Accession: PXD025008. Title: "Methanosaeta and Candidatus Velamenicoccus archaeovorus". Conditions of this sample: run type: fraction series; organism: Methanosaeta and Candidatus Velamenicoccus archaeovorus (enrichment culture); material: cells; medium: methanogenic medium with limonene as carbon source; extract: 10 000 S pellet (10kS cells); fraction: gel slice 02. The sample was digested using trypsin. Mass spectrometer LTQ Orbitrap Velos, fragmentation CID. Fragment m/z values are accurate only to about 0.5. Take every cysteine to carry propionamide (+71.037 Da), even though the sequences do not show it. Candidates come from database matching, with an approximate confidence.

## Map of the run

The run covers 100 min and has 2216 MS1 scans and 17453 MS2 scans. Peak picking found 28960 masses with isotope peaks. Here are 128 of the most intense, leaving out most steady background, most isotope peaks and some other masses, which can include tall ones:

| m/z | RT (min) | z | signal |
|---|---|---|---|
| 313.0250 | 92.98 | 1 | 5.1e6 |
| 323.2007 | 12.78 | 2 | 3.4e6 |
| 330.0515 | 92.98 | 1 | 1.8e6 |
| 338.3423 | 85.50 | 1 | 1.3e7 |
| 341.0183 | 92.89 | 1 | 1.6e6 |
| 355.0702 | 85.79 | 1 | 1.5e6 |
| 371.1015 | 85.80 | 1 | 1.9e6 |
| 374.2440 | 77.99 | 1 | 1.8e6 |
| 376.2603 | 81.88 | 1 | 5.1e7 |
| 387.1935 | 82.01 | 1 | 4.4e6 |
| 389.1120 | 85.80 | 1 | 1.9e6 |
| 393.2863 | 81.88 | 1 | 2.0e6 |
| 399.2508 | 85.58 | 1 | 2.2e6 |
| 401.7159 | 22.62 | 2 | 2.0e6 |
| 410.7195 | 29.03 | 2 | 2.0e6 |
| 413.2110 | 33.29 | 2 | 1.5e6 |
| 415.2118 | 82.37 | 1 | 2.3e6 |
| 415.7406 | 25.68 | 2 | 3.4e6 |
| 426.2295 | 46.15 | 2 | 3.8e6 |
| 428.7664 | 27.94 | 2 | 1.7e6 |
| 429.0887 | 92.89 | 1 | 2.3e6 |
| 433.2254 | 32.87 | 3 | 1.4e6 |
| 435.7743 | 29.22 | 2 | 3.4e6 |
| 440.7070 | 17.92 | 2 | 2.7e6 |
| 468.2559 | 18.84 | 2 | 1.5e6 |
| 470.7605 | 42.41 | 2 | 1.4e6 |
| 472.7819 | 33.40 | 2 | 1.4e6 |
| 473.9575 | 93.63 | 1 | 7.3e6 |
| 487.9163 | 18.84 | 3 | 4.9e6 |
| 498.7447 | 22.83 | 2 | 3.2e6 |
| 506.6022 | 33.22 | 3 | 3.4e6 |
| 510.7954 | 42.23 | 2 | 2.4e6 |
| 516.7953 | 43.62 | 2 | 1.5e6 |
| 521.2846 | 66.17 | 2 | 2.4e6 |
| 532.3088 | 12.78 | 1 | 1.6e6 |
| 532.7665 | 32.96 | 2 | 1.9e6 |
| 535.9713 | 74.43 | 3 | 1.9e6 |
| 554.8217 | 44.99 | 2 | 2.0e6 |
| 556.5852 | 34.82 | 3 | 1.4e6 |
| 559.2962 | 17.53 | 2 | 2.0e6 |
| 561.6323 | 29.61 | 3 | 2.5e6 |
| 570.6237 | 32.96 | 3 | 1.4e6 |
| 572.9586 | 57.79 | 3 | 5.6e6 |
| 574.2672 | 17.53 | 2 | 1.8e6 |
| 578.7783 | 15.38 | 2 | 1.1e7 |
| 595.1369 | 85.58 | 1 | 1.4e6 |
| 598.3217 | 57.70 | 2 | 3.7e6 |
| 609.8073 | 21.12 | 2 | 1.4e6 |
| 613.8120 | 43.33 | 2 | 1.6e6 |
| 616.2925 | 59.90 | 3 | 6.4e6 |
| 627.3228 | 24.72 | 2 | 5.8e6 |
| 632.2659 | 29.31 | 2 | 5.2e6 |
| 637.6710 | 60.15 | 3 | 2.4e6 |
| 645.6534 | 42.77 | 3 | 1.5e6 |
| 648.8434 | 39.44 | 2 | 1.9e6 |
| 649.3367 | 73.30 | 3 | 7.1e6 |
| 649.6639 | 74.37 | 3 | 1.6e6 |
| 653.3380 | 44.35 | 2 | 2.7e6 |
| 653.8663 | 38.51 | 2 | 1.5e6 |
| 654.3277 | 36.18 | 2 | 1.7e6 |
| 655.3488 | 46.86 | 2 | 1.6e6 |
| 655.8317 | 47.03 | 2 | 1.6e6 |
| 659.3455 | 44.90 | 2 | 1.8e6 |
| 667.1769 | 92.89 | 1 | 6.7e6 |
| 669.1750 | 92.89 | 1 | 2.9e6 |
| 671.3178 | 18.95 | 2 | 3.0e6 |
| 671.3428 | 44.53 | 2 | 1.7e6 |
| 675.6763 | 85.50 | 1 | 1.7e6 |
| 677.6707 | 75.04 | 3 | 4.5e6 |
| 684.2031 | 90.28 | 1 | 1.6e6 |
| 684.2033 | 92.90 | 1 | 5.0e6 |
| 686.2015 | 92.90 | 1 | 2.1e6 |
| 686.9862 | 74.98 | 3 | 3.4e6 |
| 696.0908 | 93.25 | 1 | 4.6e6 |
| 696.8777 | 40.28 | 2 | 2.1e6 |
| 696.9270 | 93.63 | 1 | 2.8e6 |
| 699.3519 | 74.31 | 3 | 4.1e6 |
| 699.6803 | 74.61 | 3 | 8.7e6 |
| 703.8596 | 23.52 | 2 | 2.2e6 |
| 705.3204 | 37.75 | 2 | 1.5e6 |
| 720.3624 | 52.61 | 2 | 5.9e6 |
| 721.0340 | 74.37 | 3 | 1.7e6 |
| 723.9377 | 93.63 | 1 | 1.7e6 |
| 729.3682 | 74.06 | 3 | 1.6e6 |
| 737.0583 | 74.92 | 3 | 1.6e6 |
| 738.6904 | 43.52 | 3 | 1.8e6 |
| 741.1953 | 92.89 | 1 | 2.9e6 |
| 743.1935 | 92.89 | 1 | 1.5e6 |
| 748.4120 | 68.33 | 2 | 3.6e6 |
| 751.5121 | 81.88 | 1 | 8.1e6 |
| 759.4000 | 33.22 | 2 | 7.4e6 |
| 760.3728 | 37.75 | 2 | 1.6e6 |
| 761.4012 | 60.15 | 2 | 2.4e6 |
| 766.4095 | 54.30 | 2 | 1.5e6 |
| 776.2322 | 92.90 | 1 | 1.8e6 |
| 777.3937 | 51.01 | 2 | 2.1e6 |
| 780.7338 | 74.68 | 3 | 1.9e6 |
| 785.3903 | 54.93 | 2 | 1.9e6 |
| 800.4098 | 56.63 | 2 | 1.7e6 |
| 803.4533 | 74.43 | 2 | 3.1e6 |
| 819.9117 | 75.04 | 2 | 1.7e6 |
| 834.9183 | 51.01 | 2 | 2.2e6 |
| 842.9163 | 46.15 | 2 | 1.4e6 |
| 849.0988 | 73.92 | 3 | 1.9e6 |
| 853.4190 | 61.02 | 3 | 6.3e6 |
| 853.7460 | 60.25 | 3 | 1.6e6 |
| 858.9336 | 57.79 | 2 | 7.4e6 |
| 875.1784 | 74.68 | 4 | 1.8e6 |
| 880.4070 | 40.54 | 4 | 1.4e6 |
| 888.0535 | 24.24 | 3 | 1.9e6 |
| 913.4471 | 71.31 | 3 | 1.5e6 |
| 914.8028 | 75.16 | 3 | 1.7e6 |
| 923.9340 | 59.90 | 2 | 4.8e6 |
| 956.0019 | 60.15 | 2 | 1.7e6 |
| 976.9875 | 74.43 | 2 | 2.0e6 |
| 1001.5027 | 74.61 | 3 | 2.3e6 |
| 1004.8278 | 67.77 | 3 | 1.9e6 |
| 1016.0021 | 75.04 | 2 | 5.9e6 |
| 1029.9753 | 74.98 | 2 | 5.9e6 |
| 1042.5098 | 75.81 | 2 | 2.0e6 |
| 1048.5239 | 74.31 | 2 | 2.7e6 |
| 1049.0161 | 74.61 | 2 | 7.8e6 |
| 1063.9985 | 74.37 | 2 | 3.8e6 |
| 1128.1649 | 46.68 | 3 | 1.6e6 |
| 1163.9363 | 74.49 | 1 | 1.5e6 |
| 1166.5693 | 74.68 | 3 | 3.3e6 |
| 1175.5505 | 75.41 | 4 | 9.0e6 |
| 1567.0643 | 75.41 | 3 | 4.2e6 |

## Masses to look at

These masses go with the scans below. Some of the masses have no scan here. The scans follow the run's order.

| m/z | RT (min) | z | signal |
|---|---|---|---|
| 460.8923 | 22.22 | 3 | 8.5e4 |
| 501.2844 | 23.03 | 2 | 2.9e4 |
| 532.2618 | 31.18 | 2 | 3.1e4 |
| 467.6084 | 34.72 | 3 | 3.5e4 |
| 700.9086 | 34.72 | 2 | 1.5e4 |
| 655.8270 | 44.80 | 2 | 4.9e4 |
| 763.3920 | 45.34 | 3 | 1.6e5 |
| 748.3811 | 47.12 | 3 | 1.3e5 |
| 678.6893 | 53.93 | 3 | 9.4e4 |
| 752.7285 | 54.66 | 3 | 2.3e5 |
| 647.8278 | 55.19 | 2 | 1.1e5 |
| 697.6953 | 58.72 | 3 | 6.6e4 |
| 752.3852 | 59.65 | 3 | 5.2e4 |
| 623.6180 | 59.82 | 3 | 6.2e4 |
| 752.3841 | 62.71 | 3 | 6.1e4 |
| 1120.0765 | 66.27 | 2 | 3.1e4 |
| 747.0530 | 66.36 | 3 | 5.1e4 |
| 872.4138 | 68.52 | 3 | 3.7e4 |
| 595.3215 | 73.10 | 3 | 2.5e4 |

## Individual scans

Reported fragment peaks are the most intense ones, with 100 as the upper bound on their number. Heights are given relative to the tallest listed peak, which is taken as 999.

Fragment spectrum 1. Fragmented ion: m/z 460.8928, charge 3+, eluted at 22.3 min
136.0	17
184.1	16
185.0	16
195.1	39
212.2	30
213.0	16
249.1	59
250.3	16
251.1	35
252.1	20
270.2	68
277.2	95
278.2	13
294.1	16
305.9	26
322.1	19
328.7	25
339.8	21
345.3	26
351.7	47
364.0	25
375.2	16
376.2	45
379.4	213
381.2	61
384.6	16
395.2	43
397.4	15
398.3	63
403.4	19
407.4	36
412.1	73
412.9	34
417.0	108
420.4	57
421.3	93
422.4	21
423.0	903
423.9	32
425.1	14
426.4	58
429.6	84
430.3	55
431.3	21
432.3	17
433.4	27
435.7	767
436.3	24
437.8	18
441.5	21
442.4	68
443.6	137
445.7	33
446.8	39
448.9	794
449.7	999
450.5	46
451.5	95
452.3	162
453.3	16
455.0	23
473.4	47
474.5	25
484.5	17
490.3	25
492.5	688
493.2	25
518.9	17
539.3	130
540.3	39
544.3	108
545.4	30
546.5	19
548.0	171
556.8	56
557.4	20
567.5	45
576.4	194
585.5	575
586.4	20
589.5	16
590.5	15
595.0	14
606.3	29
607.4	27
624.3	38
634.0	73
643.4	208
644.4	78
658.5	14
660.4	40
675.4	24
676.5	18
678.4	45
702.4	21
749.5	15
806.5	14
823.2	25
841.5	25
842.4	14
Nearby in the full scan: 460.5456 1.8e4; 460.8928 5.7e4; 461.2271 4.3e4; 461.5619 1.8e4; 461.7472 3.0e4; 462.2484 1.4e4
Matched peaks:
  212.2 b(2)
  251.1 b(3)-H2O
  345.3 y(3)
  379.4 y(6)++
  398.3 b(4)
  417.0 y(11)-H2O+++
  423.0 y(11)+++
  443.6 y(7)++
  473.4 y(4)
  492.5 y(8)++
  548.0 y(9)-H2O++
  576.4 y(10)-H2O++
  585.5 y(10)++
  624.3 b(6)
Best candidate: NPGEPEFHQAVR - near certain

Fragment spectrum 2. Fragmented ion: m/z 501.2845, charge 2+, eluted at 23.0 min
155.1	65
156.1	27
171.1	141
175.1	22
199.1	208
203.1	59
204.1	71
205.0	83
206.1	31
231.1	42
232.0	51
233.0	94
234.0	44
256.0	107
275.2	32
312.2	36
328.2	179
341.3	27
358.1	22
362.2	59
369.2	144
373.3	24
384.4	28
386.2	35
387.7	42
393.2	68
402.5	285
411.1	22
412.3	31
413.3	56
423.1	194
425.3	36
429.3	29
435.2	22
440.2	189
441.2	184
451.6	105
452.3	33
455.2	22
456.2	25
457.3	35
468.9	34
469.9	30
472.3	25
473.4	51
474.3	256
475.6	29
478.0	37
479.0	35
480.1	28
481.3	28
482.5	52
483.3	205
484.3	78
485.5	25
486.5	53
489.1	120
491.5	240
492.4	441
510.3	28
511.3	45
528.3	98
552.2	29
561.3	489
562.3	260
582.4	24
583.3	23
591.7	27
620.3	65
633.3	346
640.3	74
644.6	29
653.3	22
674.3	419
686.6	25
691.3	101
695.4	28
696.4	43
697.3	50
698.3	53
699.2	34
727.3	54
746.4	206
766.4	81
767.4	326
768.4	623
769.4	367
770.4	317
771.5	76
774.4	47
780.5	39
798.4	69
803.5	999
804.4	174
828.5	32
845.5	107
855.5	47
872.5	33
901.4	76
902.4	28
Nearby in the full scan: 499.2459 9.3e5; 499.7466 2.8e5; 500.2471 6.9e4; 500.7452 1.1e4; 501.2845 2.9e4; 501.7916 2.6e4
Matched peaks:
  204.1 y(2)
  256.0 b(3)
  275.2 y(3)
  341.3 a(4)
  362.2 y(4)
  369.2 b(4)
  440.2 b(5)
  474.3 y(5)-NH3
  483.3 a(6)
  492.4 precursor-H2O++
  511.3 b(6)
  562.3 y(6)
  633.3 y(7)
  640.3 b(7)
  727.3 b(8)
  746.4 y(8)
  780.5 b(9)-H2O
  798.4 b(9)
  845.5 y(9)
  855.5 b(10)
Best candidate: GVVLAAESAGK - near certain

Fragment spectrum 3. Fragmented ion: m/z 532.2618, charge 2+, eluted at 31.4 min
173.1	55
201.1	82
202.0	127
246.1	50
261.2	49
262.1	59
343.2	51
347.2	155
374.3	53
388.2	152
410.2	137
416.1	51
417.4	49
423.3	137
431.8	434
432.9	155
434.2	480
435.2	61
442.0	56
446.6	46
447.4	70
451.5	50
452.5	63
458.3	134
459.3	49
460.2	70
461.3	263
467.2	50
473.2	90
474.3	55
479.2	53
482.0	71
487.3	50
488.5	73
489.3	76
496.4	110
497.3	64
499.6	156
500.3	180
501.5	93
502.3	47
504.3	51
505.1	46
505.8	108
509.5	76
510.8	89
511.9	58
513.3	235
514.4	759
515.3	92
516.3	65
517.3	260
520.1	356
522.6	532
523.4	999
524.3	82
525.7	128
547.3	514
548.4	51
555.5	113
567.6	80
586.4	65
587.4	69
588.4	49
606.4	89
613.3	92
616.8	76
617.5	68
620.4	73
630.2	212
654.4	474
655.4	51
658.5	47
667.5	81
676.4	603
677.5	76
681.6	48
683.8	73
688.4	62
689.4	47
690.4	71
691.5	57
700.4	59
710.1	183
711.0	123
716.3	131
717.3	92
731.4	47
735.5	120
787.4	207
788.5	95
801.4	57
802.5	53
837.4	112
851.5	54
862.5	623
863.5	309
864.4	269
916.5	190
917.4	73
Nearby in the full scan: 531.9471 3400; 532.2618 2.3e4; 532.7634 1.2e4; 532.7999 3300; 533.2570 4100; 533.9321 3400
Matched peaks:
  202.0 b(2)
  246.1 y(2)
  347.2 y(3)
  388.2 b(3)
  431.8 y(7)++
  434.2 y(4)
  435.2 y(4) M+1
  517.3 b(4)
  523.4 precursor-H2O++
  547.3 y(5)
  548.4 y(5) M+1
  613.3 b(5)-NH3
  630.2 b(5)
  676.4 y(6)
  677.5 y(6) M+1
  801.4 b(7)-NH3
  862.5 y(7)
  863.5 y(7) M+1
Best candidate: SNWELSTAR - near certain

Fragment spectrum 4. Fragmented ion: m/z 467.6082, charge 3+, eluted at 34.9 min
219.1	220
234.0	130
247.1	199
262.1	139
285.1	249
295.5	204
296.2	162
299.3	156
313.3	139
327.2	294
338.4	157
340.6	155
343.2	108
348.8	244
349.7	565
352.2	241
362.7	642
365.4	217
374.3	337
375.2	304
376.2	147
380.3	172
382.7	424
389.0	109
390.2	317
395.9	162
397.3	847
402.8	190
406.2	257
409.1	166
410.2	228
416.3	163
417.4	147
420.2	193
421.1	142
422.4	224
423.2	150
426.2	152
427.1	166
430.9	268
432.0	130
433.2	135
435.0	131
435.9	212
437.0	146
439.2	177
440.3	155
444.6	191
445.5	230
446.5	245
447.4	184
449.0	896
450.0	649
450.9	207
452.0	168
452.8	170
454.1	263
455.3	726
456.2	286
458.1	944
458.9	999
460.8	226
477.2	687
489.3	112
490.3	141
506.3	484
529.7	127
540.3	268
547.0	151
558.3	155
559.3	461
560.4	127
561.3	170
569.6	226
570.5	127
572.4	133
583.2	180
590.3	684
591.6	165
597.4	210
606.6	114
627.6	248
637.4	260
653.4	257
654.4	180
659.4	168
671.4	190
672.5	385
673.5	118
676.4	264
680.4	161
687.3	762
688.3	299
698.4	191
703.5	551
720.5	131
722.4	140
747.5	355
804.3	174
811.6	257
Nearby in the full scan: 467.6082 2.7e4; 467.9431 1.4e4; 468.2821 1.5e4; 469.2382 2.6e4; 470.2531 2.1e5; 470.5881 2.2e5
Matched peaks:
  349.7 b(6)++
  352.2 y(7)++ or b(3)-H2O
  390.2 y(4)
  402.8 y(8)++
  406.2 b(7)++
  477.2 y(5)
  506.3 b(9)++
  590.3 y(6)
  597.4 b(5)
  698.4 b(6)
  703.5 y(7)
  804.3 y(8)
  811.6 b(7)
Best candidate: KLQNITLLSGGEK - near certain

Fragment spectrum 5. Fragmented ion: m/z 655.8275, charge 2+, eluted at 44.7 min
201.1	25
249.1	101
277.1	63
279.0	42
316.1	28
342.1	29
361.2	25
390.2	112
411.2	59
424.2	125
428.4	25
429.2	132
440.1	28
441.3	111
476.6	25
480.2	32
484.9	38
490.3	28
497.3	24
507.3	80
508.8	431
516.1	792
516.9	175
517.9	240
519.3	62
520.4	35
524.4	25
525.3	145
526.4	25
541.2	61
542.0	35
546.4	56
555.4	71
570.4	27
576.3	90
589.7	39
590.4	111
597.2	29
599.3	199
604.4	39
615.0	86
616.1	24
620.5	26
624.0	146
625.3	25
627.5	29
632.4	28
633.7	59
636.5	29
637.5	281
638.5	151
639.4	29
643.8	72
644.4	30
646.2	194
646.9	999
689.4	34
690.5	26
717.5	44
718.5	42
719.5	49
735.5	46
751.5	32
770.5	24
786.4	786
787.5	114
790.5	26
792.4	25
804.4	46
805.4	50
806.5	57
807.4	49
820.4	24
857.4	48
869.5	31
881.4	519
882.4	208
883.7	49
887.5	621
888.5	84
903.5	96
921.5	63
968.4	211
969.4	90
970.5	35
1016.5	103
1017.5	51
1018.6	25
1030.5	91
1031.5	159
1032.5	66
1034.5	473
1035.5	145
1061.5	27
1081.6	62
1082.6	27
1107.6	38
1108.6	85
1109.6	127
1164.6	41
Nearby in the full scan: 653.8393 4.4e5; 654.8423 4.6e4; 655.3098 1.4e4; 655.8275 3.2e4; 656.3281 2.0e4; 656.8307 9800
Matched peaks:
  249.1 a(2)
  390.2 y(3)
  424.2 b(3)
  497.3 a(4)
  507.3 b(4)-H2O
  508.8 y(8)-H2O++
  517.9 y(8)++
  525.3 b(4)
  526.4 b(4) M+1
  576.3 y(4)
  590.4 y(9)-H2O++
  599.3 y(9)++
  646.9 precursor-H2O++
  689.4 y(5)
  735.5 b(6)
  786.4 y(6)
  787.5 y(6) M+1
  869.5 y(7)-H2O
  887.5 y(7)
  888.5 y(7) M+1
  903.5 b(7)-H2O
  921.5 b(7)
  1016.5 y(8)-H2O
  1034.5 y(8)
  1035.5 b(8)
  1164.6 b(9)
Best candidate: LYM(ox)TPLWNEK - near certain

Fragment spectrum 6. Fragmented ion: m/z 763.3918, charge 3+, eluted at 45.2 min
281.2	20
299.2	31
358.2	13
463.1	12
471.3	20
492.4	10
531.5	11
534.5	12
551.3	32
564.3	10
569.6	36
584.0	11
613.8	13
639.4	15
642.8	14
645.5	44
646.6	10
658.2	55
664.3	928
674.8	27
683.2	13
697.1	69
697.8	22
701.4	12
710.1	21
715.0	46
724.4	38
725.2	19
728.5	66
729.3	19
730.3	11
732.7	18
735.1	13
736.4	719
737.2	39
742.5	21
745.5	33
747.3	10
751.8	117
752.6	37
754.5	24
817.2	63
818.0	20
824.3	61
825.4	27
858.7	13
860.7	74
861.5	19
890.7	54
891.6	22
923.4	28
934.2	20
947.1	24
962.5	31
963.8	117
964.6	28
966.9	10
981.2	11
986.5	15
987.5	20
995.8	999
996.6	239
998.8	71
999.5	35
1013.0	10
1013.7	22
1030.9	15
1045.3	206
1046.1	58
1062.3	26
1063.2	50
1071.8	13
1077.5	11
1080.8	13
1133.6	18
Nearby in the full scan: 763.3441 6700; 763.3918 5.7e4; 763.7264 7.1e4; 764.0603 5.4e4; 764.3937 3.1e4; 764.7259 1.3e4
Matched peaks:
  281.2 b(3)-H2O
  299.2 b(3)
  551.3 y(4)
  645.5 y(11)++
  664.3 y(17)+++
  710.1 y(12)++
  751.8 y(13)-H2O++ or y(13)-NH3++
  817.2 y(14)++
  824.3 y(7)
  825.4 y(7) M+1
  890.7 y(15)++
  923.4 y(8)
  947.1 y(16)++
  995.8 y(17)++
  999.5 b(9)
  1045.3 y(18)++
Best candidate: QAVPLM(ox)ITERPLVGTDM(ox)EQK - near certain

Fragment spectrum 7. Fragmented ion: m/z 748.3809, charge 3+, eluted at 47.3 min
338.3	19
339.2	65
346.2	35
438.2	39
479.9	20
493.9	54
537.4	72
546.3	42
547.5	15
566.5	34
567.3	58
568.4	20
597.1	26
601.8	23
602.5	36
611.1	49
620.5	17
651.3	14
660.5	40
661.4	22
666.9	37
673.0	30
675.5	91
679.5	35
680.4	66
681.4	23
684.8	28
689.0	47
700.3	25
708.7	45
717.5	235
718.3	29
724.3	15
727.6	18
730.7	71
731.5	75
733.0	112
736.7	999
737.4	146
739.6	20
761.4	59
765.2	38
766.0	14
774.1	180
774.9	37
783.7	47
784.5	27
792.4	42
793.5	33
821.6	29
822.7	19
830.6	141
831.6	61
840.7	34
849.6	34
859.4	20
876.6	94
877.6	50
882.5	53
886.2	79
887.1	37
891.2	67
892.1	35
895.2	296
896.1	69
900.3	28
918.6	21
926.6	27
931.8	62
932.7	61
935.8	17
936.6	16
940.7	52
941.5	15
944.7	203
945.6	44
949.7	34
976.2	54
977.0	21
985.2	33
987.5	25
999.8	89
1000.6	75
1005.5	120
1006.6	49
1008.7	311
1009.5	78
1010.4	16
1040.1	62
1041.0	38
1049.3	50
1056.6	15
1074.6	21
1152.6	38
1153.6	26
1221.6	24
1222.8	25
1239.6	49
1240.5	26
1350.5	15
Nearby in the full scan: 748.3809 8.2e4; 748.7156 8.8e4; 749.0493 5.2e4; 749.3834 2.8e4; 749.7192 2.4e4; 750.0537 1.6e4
Matched peaks:
  346.2 y(3)
  660.5 y(6)
  661.4 y(6) M+1
  675.5 b(12)-H2O++
  717.5 y(13)++
  733.0 b(13)-H2O++
  761.4 y(7)
  774.1 y(14)++
  830.6 y(15)++
  876.6 y(8)
  877.6 y(8) M+1
  895.2 y(16)++
  944.7 y(17)++
  999.8 y(18)-H2O++ or y(18)-NH3++
  1005.5 y(9)
  1006.6 y(9) M+1
  1008.7 y(18)++
  1152.6 y(10)
  1153.6 y(10) M+1
  1239.6 y(11)
  1240.5 y(11) M+1
Best candidate: QVQVEIIGHSFEDTNTVAQK - near certain

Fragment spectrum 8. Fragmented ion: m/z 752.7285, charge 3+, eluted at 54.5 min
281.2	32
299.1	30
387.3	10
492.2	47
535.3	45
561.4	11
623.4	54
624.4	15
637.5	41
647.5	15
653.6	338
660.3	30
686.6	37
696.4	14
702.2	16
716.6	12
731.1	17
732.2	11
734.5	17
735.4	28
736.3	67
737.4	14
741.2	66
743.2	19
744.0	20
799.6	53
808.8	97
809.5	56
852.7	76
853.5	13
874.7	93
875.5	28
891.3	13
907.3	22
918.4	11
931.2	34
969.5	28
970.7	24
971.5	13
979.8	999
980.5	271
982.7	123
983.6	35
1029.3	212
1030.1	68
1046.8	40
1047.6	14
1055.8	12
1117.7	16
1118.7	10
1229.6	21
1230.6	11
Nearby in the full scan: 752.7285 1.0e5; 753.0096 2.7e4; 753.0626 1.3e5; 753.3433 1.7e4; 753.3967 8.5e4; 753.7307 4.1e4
Against scan 6, this peptide measures about 31.99 Da lighter. The peaks in common include that scan's b(3). Shifted by that mass, divided by the ion's charge: scan 6's y(15)++ to 874.7, y(16)++ to 931.2, y(17)++ to 979.8, y(17)+++ to 653.6, y(18)++ to 1029.3.
Matched peaks:
  281.2 b(3)-H2O
  299.1 b(3)
  535.3 y(4)
  623.4 b(6)-NH3
  624.4 b(6)-NH3 M+1
  637.5 y(11)++
  653.6 y(17)+++
  686.6 y(18)+++
  735.4 b(7)-H2O
  736.3 b(7)-NH3
  737.4 b(7)-NH3 M+1
  808.8 y(14)++
  852.7 b(16)-H2O++
  874.7 y(15)++
  907.3 y(8)
  931.2 y(16)++
  979.8 y(17)++
  982.7 b(18)-H2O++
  1029.3 y(18)++
Best candidate: QAVPLMITERPLVGTDMEQK - near certain

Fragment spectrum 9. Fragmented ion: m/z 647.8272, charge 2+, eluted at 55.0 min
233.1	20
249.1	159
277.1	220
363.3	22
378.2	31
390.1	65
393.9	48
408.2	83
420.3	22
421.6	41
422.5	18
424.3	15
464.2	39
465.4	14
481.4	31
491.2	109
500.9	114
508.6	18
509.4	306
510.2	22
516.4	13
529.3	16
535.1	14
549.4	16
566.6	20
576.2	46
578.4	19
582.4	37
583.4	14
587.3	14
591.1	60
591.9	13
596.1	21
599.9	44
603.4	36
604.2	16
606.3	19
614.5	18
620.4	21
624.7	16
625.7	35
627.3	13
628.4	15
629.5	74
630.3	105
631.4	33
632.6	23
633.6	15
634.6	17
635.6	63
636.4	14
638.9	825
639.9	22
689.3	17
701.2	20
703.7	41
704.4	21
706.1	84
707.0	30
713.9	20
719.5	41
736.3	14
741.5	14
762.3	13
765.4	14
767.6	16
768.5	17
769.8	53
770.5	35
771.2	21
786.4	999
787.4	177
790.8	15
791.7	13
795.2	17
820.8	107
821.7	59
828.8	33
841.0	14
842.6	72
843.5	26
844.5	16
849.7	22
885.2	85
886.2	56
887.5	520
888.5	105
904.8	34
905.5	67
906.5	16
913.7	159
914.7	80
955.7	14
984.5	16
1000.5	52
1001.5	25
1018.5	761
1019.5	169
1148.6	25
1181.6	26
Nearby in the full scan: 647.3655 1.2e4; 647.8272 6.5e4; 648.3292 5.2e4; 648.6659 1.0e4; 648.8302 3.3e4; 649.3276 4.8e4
Against scan 5, this peptide measures about 16.00 Da lighter. Recurring here: scan 5's y(4), y(6) and y(7). Shifted by that mass: scan 5's b(3) to 408.2, b(4) to 509.4, b(6) to 719.5, b(7) to 905.5, b(9) to 1148.6.
Matched peaks:
  249.1 a(2)
  277.1 b(2)
  393.9 y(6)++
  408.2 b(3)
  481.4 a(4)
  491.2 b(4)-H2O
  500.9 y(8)-H2O++
  509.4 b(4)
  510.2 b(4) M+1
  576.2 y(4)
  638.9 precursor-H2O++
  719.5 b(6)
  786.4 y(6)
  787.4 y(6) M+1
  887.5 y(7)
  888.5 y(7) M+1
  905.5 b(7)
  906.5 b(7) M+1
  1000.5 y(8)-H2O
  1018.5 y(8)
  1148.6 b(9)
  1181.6 y(9)
Best candidate: LYMTPLWNEK - near certain

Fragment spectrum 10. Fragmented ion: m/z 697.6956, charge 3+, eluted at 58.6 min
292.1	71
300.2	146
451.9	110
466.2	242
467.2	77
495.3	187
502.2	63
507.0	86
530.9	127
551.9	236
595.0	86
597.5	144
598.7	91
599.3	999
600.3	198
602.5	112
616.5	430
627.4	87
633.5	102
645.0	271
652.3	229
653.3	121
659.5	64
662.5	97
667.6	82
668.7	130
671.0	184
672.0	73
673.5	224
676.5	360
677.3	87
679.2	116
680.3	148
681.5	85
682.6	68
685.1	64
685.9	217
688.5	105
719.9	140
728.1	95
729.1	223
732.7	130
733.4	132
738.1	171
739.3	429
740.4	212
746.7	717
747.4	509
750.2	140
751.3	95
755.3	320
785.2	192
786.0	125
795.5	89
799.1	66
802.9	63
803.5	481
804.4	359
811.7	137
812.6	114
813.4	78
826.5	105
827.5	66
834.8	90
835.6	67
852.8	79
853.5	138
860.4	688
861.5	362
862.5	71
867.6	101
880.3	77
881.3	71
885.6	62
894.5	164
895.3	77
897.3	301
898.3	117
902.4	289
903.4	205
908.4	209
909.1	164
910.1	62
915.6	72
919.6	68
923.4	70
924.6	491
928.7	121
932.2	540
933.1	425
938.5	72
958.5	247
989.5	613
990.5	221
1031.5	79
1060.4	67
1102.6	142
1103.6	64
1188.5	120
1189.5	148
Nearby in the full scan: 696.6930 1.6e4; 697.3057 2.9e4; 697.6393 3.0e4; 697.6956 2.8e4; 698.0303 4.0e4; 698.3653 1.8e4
Matched peaks:
  300.2 b(5)++ or y(6)++
  495.3 y(10)++ or b(9)++
  502.2 y(5)
  551.9 y(11)++ or b(10)++
  599.3 y(6) or b(5)
  616.5 b(11)++
  633.5 y(12)++
  645.0 b(12)++
  673.5 b(13)++
  746.7 y(15)++ or b(14)++
  755.3 b(7)
  795.5 b(15)++
  803.5 y(16)++ or y(8)
  826.5 b(8)
  827.5 b(8) M+1
  860.4 y(9)
  861.5 y(9) M+1
  867.6 b(17)++
  915.6 b(18)-H2O++
  924.6 b(18)++
  989.5 y(10)
  990.5 y(10) M+1
  1102.6 y(11) or b(10)
Best candidate: KLDELGVAYIEGGFPGSNPK - near certain

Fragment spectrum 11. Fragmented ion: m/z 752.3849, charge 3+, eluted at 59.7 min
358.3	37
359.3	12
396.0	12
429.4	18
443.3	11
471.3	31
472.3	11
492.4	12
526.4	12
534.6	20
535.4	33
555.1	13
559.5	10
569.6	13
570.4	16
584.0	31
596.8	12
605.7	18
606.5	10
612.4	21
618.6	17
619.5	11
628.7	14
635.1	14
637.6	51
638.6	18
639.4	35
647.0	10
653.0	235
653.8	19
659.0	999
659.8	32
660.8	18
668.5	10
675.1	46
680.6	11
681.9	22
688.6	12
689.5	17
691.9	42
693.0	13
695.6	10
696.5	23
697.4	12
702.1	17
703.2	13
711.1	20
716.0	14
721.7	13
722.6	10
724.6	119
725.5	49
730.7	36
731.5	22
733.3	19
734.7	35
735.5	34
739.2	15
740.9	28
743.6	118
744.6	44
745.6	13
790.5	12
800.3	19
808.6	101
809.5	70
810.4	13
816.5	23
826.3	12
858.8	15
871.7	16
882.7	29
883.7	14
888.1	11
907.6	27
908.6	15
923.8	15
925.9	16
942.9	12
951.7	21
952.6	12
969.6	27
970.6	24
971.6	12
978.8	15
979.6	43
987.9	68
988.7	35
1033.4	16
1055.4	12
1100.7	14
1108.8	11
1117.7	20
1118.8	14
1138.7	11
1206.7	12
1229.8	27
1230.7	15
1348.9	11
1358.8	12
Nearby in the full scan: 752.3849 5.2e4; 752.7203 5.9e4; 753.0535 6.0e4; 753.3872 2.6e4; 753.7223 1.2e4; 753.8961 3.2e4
Compared with scan 8, this peptide measures about 1.03 Da lighter. The peaks in common include that scan's y(4), y(8) and y(11)++.
Matched peaks:
  535.4 y(4)
  637.6 y(11)++
  639.4 b(6)
  653.0 y(17)-H2O+++
  659.0 y(17)+++
  675.1 b(12)++
  691.9 y(18)+++
  724.6 b(13)++
  743.6 y(13)-H2O++
  808.6 y(7)
  882.7 y(15)++
  907.6 y(8)
  908.6 y(8) M+1
  987.9 y(17)++
Best candidate: (pyro)-QAVPLM(ox)ITERPLVGTDMEQK - near certain

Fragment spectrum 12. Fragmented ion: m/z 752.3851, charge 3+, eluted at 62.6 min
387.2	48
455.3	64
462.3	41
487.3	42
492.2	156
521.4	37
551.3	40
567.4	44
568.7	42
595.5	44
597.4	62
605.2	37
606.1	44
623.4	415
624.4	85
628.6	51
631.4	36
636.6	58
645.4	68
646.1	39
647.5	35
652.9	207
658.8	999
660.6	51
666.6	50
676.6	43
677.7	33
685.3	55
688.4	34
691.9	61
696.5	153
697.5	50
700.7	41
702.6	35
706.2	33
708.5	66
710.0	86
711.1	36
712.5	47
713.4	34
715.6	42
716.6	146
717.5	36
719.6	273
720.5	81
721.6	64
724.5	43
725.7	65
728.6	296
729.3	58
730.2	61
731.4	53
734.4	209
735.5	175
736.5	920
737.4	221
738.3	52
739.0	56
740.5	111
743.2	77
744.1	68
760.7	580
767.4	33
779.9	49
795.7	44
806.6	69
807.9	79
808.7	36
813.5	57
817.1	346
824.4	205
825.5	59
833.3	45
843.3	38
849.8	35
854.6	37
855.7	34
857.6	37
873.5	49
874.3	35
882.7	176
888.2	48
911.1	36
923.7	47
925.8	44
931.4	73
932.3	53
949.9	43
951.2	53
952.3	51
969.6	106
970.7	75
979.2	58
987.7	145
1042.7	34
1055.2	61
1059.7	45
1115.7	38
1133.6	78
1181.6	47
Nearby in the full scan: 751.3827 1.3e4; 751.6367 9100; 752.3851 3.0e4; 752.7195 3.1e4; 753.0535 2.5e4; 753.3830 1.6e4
Same precursor as scan 11, but 3 min later. A modification may sit on another residue here, which would move the fragments between the two sites. Recurring here: that scan's y(15)++, y(17)++ and y(17)+++.
Matched peaks:
  551.3 y(4)
  623.4 b(6)
  624.4 b(6) M+1
  658.8 y(17)+++
  710.0 y(12)++
  716.6 b(13)++
  736.5 b(7)
  737.4 b(7) M+1
  760.7 y(13)++
  767.4 y(6)
  817.1 y(14)++
  824.4 y(7)
  825.5 y(7) M+1
  882.7 y(15)++
  987.7 y(17)++
  1133.6 y(10)
Best candidate: (pyro)-QAVPLMITERPLVGTDM(ox)EQK - near certain

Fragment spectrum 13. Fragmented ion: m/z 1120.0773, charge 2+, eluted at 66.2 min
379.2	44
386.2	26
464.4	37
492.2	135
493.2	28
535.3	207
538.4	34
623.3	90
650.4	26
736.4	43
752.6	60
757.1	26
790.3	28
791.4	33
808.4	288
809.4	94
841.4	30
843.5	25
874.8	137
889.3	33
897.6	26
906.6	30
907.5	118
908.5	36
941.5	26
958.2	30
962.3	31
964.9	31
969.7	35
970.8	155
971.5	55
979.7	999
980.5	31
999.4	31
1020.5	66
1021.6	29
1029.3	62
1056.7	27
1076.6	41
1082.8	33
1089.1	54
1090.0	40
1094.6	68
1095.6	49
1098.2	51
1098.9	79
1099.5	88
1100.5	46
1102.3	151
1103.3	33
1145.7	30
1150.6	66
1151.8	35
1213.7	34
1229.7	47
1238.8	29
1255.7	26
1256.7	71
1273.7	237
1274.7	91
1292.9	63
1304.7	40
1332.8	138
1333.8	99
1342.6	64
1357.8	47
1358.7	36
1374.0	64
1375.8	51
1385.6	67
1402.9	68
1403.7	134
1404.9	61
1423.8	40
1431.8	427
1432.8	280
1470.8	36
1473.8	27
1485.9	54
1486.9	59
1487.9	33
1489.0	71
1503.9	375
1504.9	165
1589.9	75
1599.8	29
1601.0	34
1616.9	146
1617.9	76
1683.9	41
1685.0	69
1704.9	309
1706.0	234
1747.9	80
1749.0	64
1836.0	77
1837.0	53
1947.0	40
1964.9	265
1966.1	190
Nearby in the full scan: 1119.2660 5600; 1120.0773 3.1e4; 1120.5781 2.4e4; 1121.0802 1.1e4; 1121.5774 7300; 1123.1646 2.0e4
Compared with scan 11, this peptide measures about 15.99 Da lighter. Shared peaks include that scan's y(4), y(7) and y(8). Shifted by that mass, divided by the ion's charge: scan 11's b(6) to 623.3, y(15)++ to 874.8, y(17)++ to 979.7.
Matched peaks:
  379.2 b(4)
  386.2 y(3)-H2O
  464.4 a(5)
  492.2 b(5)
  493.2 b(5) M+1
  535.3 y(4)
  623.3 b(6)
  650.4 y(5)
  736.4 b(7)
  790.3 y(7)-H2O
  791.4 y(7)-NH3
  808.4 y(7)
  809.4 y(7) M+1
  874.8 y(15)++
  907.5 y(8)
  908.5 y(8) M+1
  970.8 y(17)-H2O++
  979.7 y(17)++
  1020.5 y(9)
  1021.6 y(9) M+1
  1099.5 y(10)-H2O
  1255.7 y(11)-H2O
  1256.7 y(11)-NH3
  1273.7 y(11)
  1274.7 y(11) M+1
  1332.8 b(12)
  1333.8 b(12) M+1
  1385.6 y(12)-NH3
  1403.7 a(13)
  1431.8 b(13)
  1432.8 b(13) M+1
  1470.8 b(14)-H2O
  1503.9 y(13)
  1504.9 y(13) M+1
  1589.9 b(15)
  1599.8 y(14)-NH3
  1601.0 y(14)-NH3 M+1
  1616.9 y(14)
  1617.9 y(14) M+1
  1704.9 b(16)
  1706.0 b(16) M+1
  1747.9 y(15)
  1749.0 y(15) M+1
  1836.0 b(17)
  1837.0 b(17) M+1
  1947.0 b(18)-H2O
  1964.9 b(18)
  1966.1 b(18) M+1
Best candidate: (pyro)-QAVPLMITERPLVGTDMEQK - near certain

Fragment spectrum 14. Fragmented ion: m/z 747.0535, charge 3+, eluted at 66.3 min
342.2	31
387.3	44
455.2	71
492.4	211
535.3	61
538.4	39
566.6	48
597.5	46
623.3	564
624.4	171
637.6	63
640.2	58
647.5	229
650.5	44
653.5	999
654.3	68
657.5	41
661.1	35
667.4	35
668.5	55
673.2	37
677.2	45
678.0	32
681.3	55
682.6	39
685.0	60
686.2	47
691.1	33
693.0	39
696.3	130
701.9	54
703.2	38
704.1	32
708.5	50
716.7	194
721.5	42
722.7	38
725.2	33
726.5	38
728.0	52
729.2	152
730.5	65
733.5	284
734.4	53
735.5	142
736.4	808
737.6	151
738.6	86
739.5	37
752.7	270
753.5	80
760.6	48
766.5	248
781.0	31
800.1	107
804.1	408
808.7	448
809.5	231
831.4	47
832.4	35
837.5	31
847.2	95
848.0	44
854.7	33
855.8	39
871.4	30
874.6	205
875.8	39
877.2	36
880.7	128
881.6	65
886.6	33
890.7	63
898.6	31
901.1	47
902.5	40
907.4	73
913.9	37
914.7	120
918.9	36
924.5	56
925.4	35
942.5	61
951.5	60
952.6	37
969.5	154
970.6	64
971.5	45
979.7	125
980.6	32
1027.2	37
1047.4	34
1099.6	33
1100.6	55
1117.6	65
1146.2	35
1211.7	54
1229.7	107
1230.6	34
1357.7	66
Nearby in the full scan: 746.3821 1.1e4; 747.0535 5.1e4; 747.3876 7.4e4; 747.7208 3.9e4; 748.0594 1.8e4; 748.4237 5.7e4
Same neutral mass as scan 13, at another charge and at about the same time. The peaks in common include that scan's b(5), b(6), b(7), y(4), y(5), y(8), y(15)++ and y(17)++.
Matched peaks:
  492.4 b(5)
  535.3 y(4)
  623.3 b(6)
  624.4 b(6) M+1
  650.5 y(5)
  653.5 y(17)+++
  701.9 y(12)++
  716.7 b(13)++
  733.5 y(6)-H2O
  736.4 b(7)
  737.6 b(7) M+1
  752.7 y(13)++
  800.1 y(14)-H2O++
  808.7 y(14)++ or y(7)
  837.5 b(8)
  874.6 y(15)++
  907.4 y(8)
  979.7 y(17)++
  1117.6 y(10)
Best candidate: (pyro)-QAVPLMITERPLVGTDMEQK - near certain

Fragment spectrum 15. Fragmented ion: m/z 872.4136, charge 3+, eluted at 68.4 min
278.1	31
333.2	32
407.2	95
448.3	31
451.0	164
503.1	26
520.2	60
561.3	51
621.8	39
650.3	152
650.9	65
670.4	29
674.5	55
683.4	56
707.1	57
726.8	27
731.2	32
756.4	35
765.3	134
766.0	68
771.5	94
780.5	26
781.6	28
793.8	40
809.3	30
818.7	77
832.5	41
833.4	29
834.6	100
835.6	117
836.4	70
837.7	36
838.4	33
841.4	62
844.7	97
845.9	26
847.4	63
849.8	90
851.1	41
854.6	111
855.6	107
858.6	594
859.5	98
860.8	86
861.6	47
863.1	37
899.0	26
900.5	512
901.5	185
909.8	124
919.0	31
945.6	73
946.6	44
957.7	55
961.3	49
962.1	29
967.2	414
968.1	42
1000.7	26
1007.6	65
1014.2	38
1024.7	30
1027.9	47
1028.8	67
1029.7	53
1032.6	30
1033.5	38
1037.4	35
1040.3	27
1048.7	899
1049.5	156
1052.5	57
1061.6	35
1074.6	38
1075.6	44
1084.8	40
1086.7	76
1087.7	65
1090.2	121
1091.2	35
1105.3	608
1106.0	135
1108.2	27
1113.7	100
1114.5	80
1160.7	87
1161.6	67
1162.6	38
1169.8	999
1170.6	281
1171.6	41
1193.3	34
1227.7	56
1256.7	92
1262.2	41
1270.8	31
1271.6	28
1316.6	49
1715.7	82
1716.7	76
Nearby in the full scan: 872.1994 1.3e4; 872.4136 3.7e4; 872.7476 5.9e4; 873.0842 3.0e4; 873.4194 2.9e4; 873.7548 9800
Matched peaks:
  278.1 b(2)
  333.2 y(3)
  407.2 b(3)
  448.3 y(4)
  451.0 y(8)++
  520.2 b(4)
  561.3 y(5)
  621.8 y(11)++
  650.3 y(12)++
  674.5 y(6)
  683.4 b(5)
  707.1 y(13)++
  765.3 b(12)++
  771.5 y(14)++
  834.6 y(21)+++
  849.8 b(14)-H2O++ or b(14)-NH3++
  858.6 b(14)++
  900.5 y(8)
  901.5 y(8) M+1
  909.8 y(16)++
  945.6 b(7)
  946.6 b(7) M+1
  967.2 y(17)++
  1027.9 b(17)++
  1048.7 y(18)++
  1074.6 b(8)
  1086.7 y(10)
  1087.7 y(10) M+1
  1105.3 y(19)++
  1160.7 y(20)-H2O++
  1169.8 y(20)++
  1316.6 b(10)
  1715.7 b(14)
  1716.7 b(14) M+1
Best candidate: NYELYDFEELGRGEPEIIDTGR - near certain

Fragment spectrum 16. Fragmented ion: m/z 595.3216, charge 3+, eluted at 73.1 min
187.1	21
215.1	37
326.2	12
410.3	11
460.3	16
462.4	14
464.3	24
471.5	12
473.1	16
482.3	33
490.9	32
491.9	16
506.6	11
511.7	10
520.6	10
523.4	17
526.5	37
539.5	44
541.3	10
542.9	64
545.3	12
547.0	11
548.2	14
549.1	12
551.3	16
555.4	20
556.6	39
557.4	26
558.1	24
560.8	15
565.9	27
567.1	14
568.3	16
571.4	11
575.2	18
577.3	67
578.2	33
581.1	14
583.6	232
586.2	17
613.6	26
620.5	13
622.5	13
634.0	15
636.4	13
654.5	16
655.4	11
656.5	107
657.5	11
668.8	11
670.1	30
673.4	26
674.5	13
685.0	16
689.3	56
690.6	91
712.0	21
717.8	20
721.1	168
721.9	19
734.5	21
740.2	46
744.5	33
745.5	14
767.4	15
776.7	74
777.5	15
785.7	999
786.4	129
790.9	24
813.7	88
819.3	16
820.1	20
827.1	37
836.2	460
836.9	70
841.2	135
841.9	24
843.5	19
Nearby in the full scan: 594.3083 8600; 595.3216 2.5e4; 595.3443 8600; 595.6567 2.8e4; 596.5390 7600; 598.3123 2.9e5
Matched peaks:
  215.1 b(2)
  490.9 y(9)++
  526.5 y(10)++
  656.5 y(12)++
  673.4 y(6)
  674.5 y(6) M+1
  721.1 y(13)++
  734.5 b(13)++
  744.5 y(7)
  745.5 y(7) M+1
  785.7 y(14)++
  790.9 b(14)++
  836.2 y(15)++
Best candidate: ITEEIFAHVAQEVLGK - near certain

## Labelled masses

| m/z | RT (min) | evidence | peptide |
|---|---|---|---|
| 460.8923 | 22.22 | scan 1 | NPGEPEFHQAVR |
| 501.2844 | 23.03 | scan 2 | GVVLAAESAGK |
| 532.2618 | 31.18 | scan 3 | SNWELSTAR |
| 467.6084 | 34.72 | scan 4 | KLQNITLLSGGEK |
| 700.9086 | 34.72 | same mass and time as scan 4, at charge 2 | KLQNITLLSGGEK |
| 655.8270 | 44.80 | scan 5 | LYM(ox)TPLWNEK |
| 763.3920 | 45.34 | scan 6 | QAVPLM(ox)ITERPLVGTDM(ox)EQK |
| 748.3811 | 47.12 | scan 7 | QVQVEIIGHSFEDTNTVAQK |
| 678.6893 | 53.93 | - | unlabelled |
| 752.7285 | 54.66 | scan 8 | QAVPLMITERPLVGTDMEQK |
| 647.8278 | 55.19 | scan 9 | LYMTPLWNEK |
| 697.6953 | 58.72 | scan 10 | KLDELGVAYIEGGFPGSNPK |
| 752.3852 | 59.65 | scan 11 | (pyro)-QAVPLM(ox)ITERPLVGTDMEQK |
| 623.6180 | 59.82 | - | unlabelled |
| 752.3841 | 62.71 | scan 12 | (pyro)-QAVPLMITERPLVGTDM(ox)EQK |
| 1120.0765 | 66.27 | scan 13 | (pyro)-QAVPLMITERPLVGTDMEQK |
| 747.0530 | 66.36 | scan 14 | (pyro)-QAVPLMITERPLVGTDMEQK |
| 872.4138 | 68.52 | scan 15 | NYELYDFEELGRGEPEIIDTGR |
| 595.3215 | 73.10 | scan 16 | ITEEIFAHVAQEVLGK |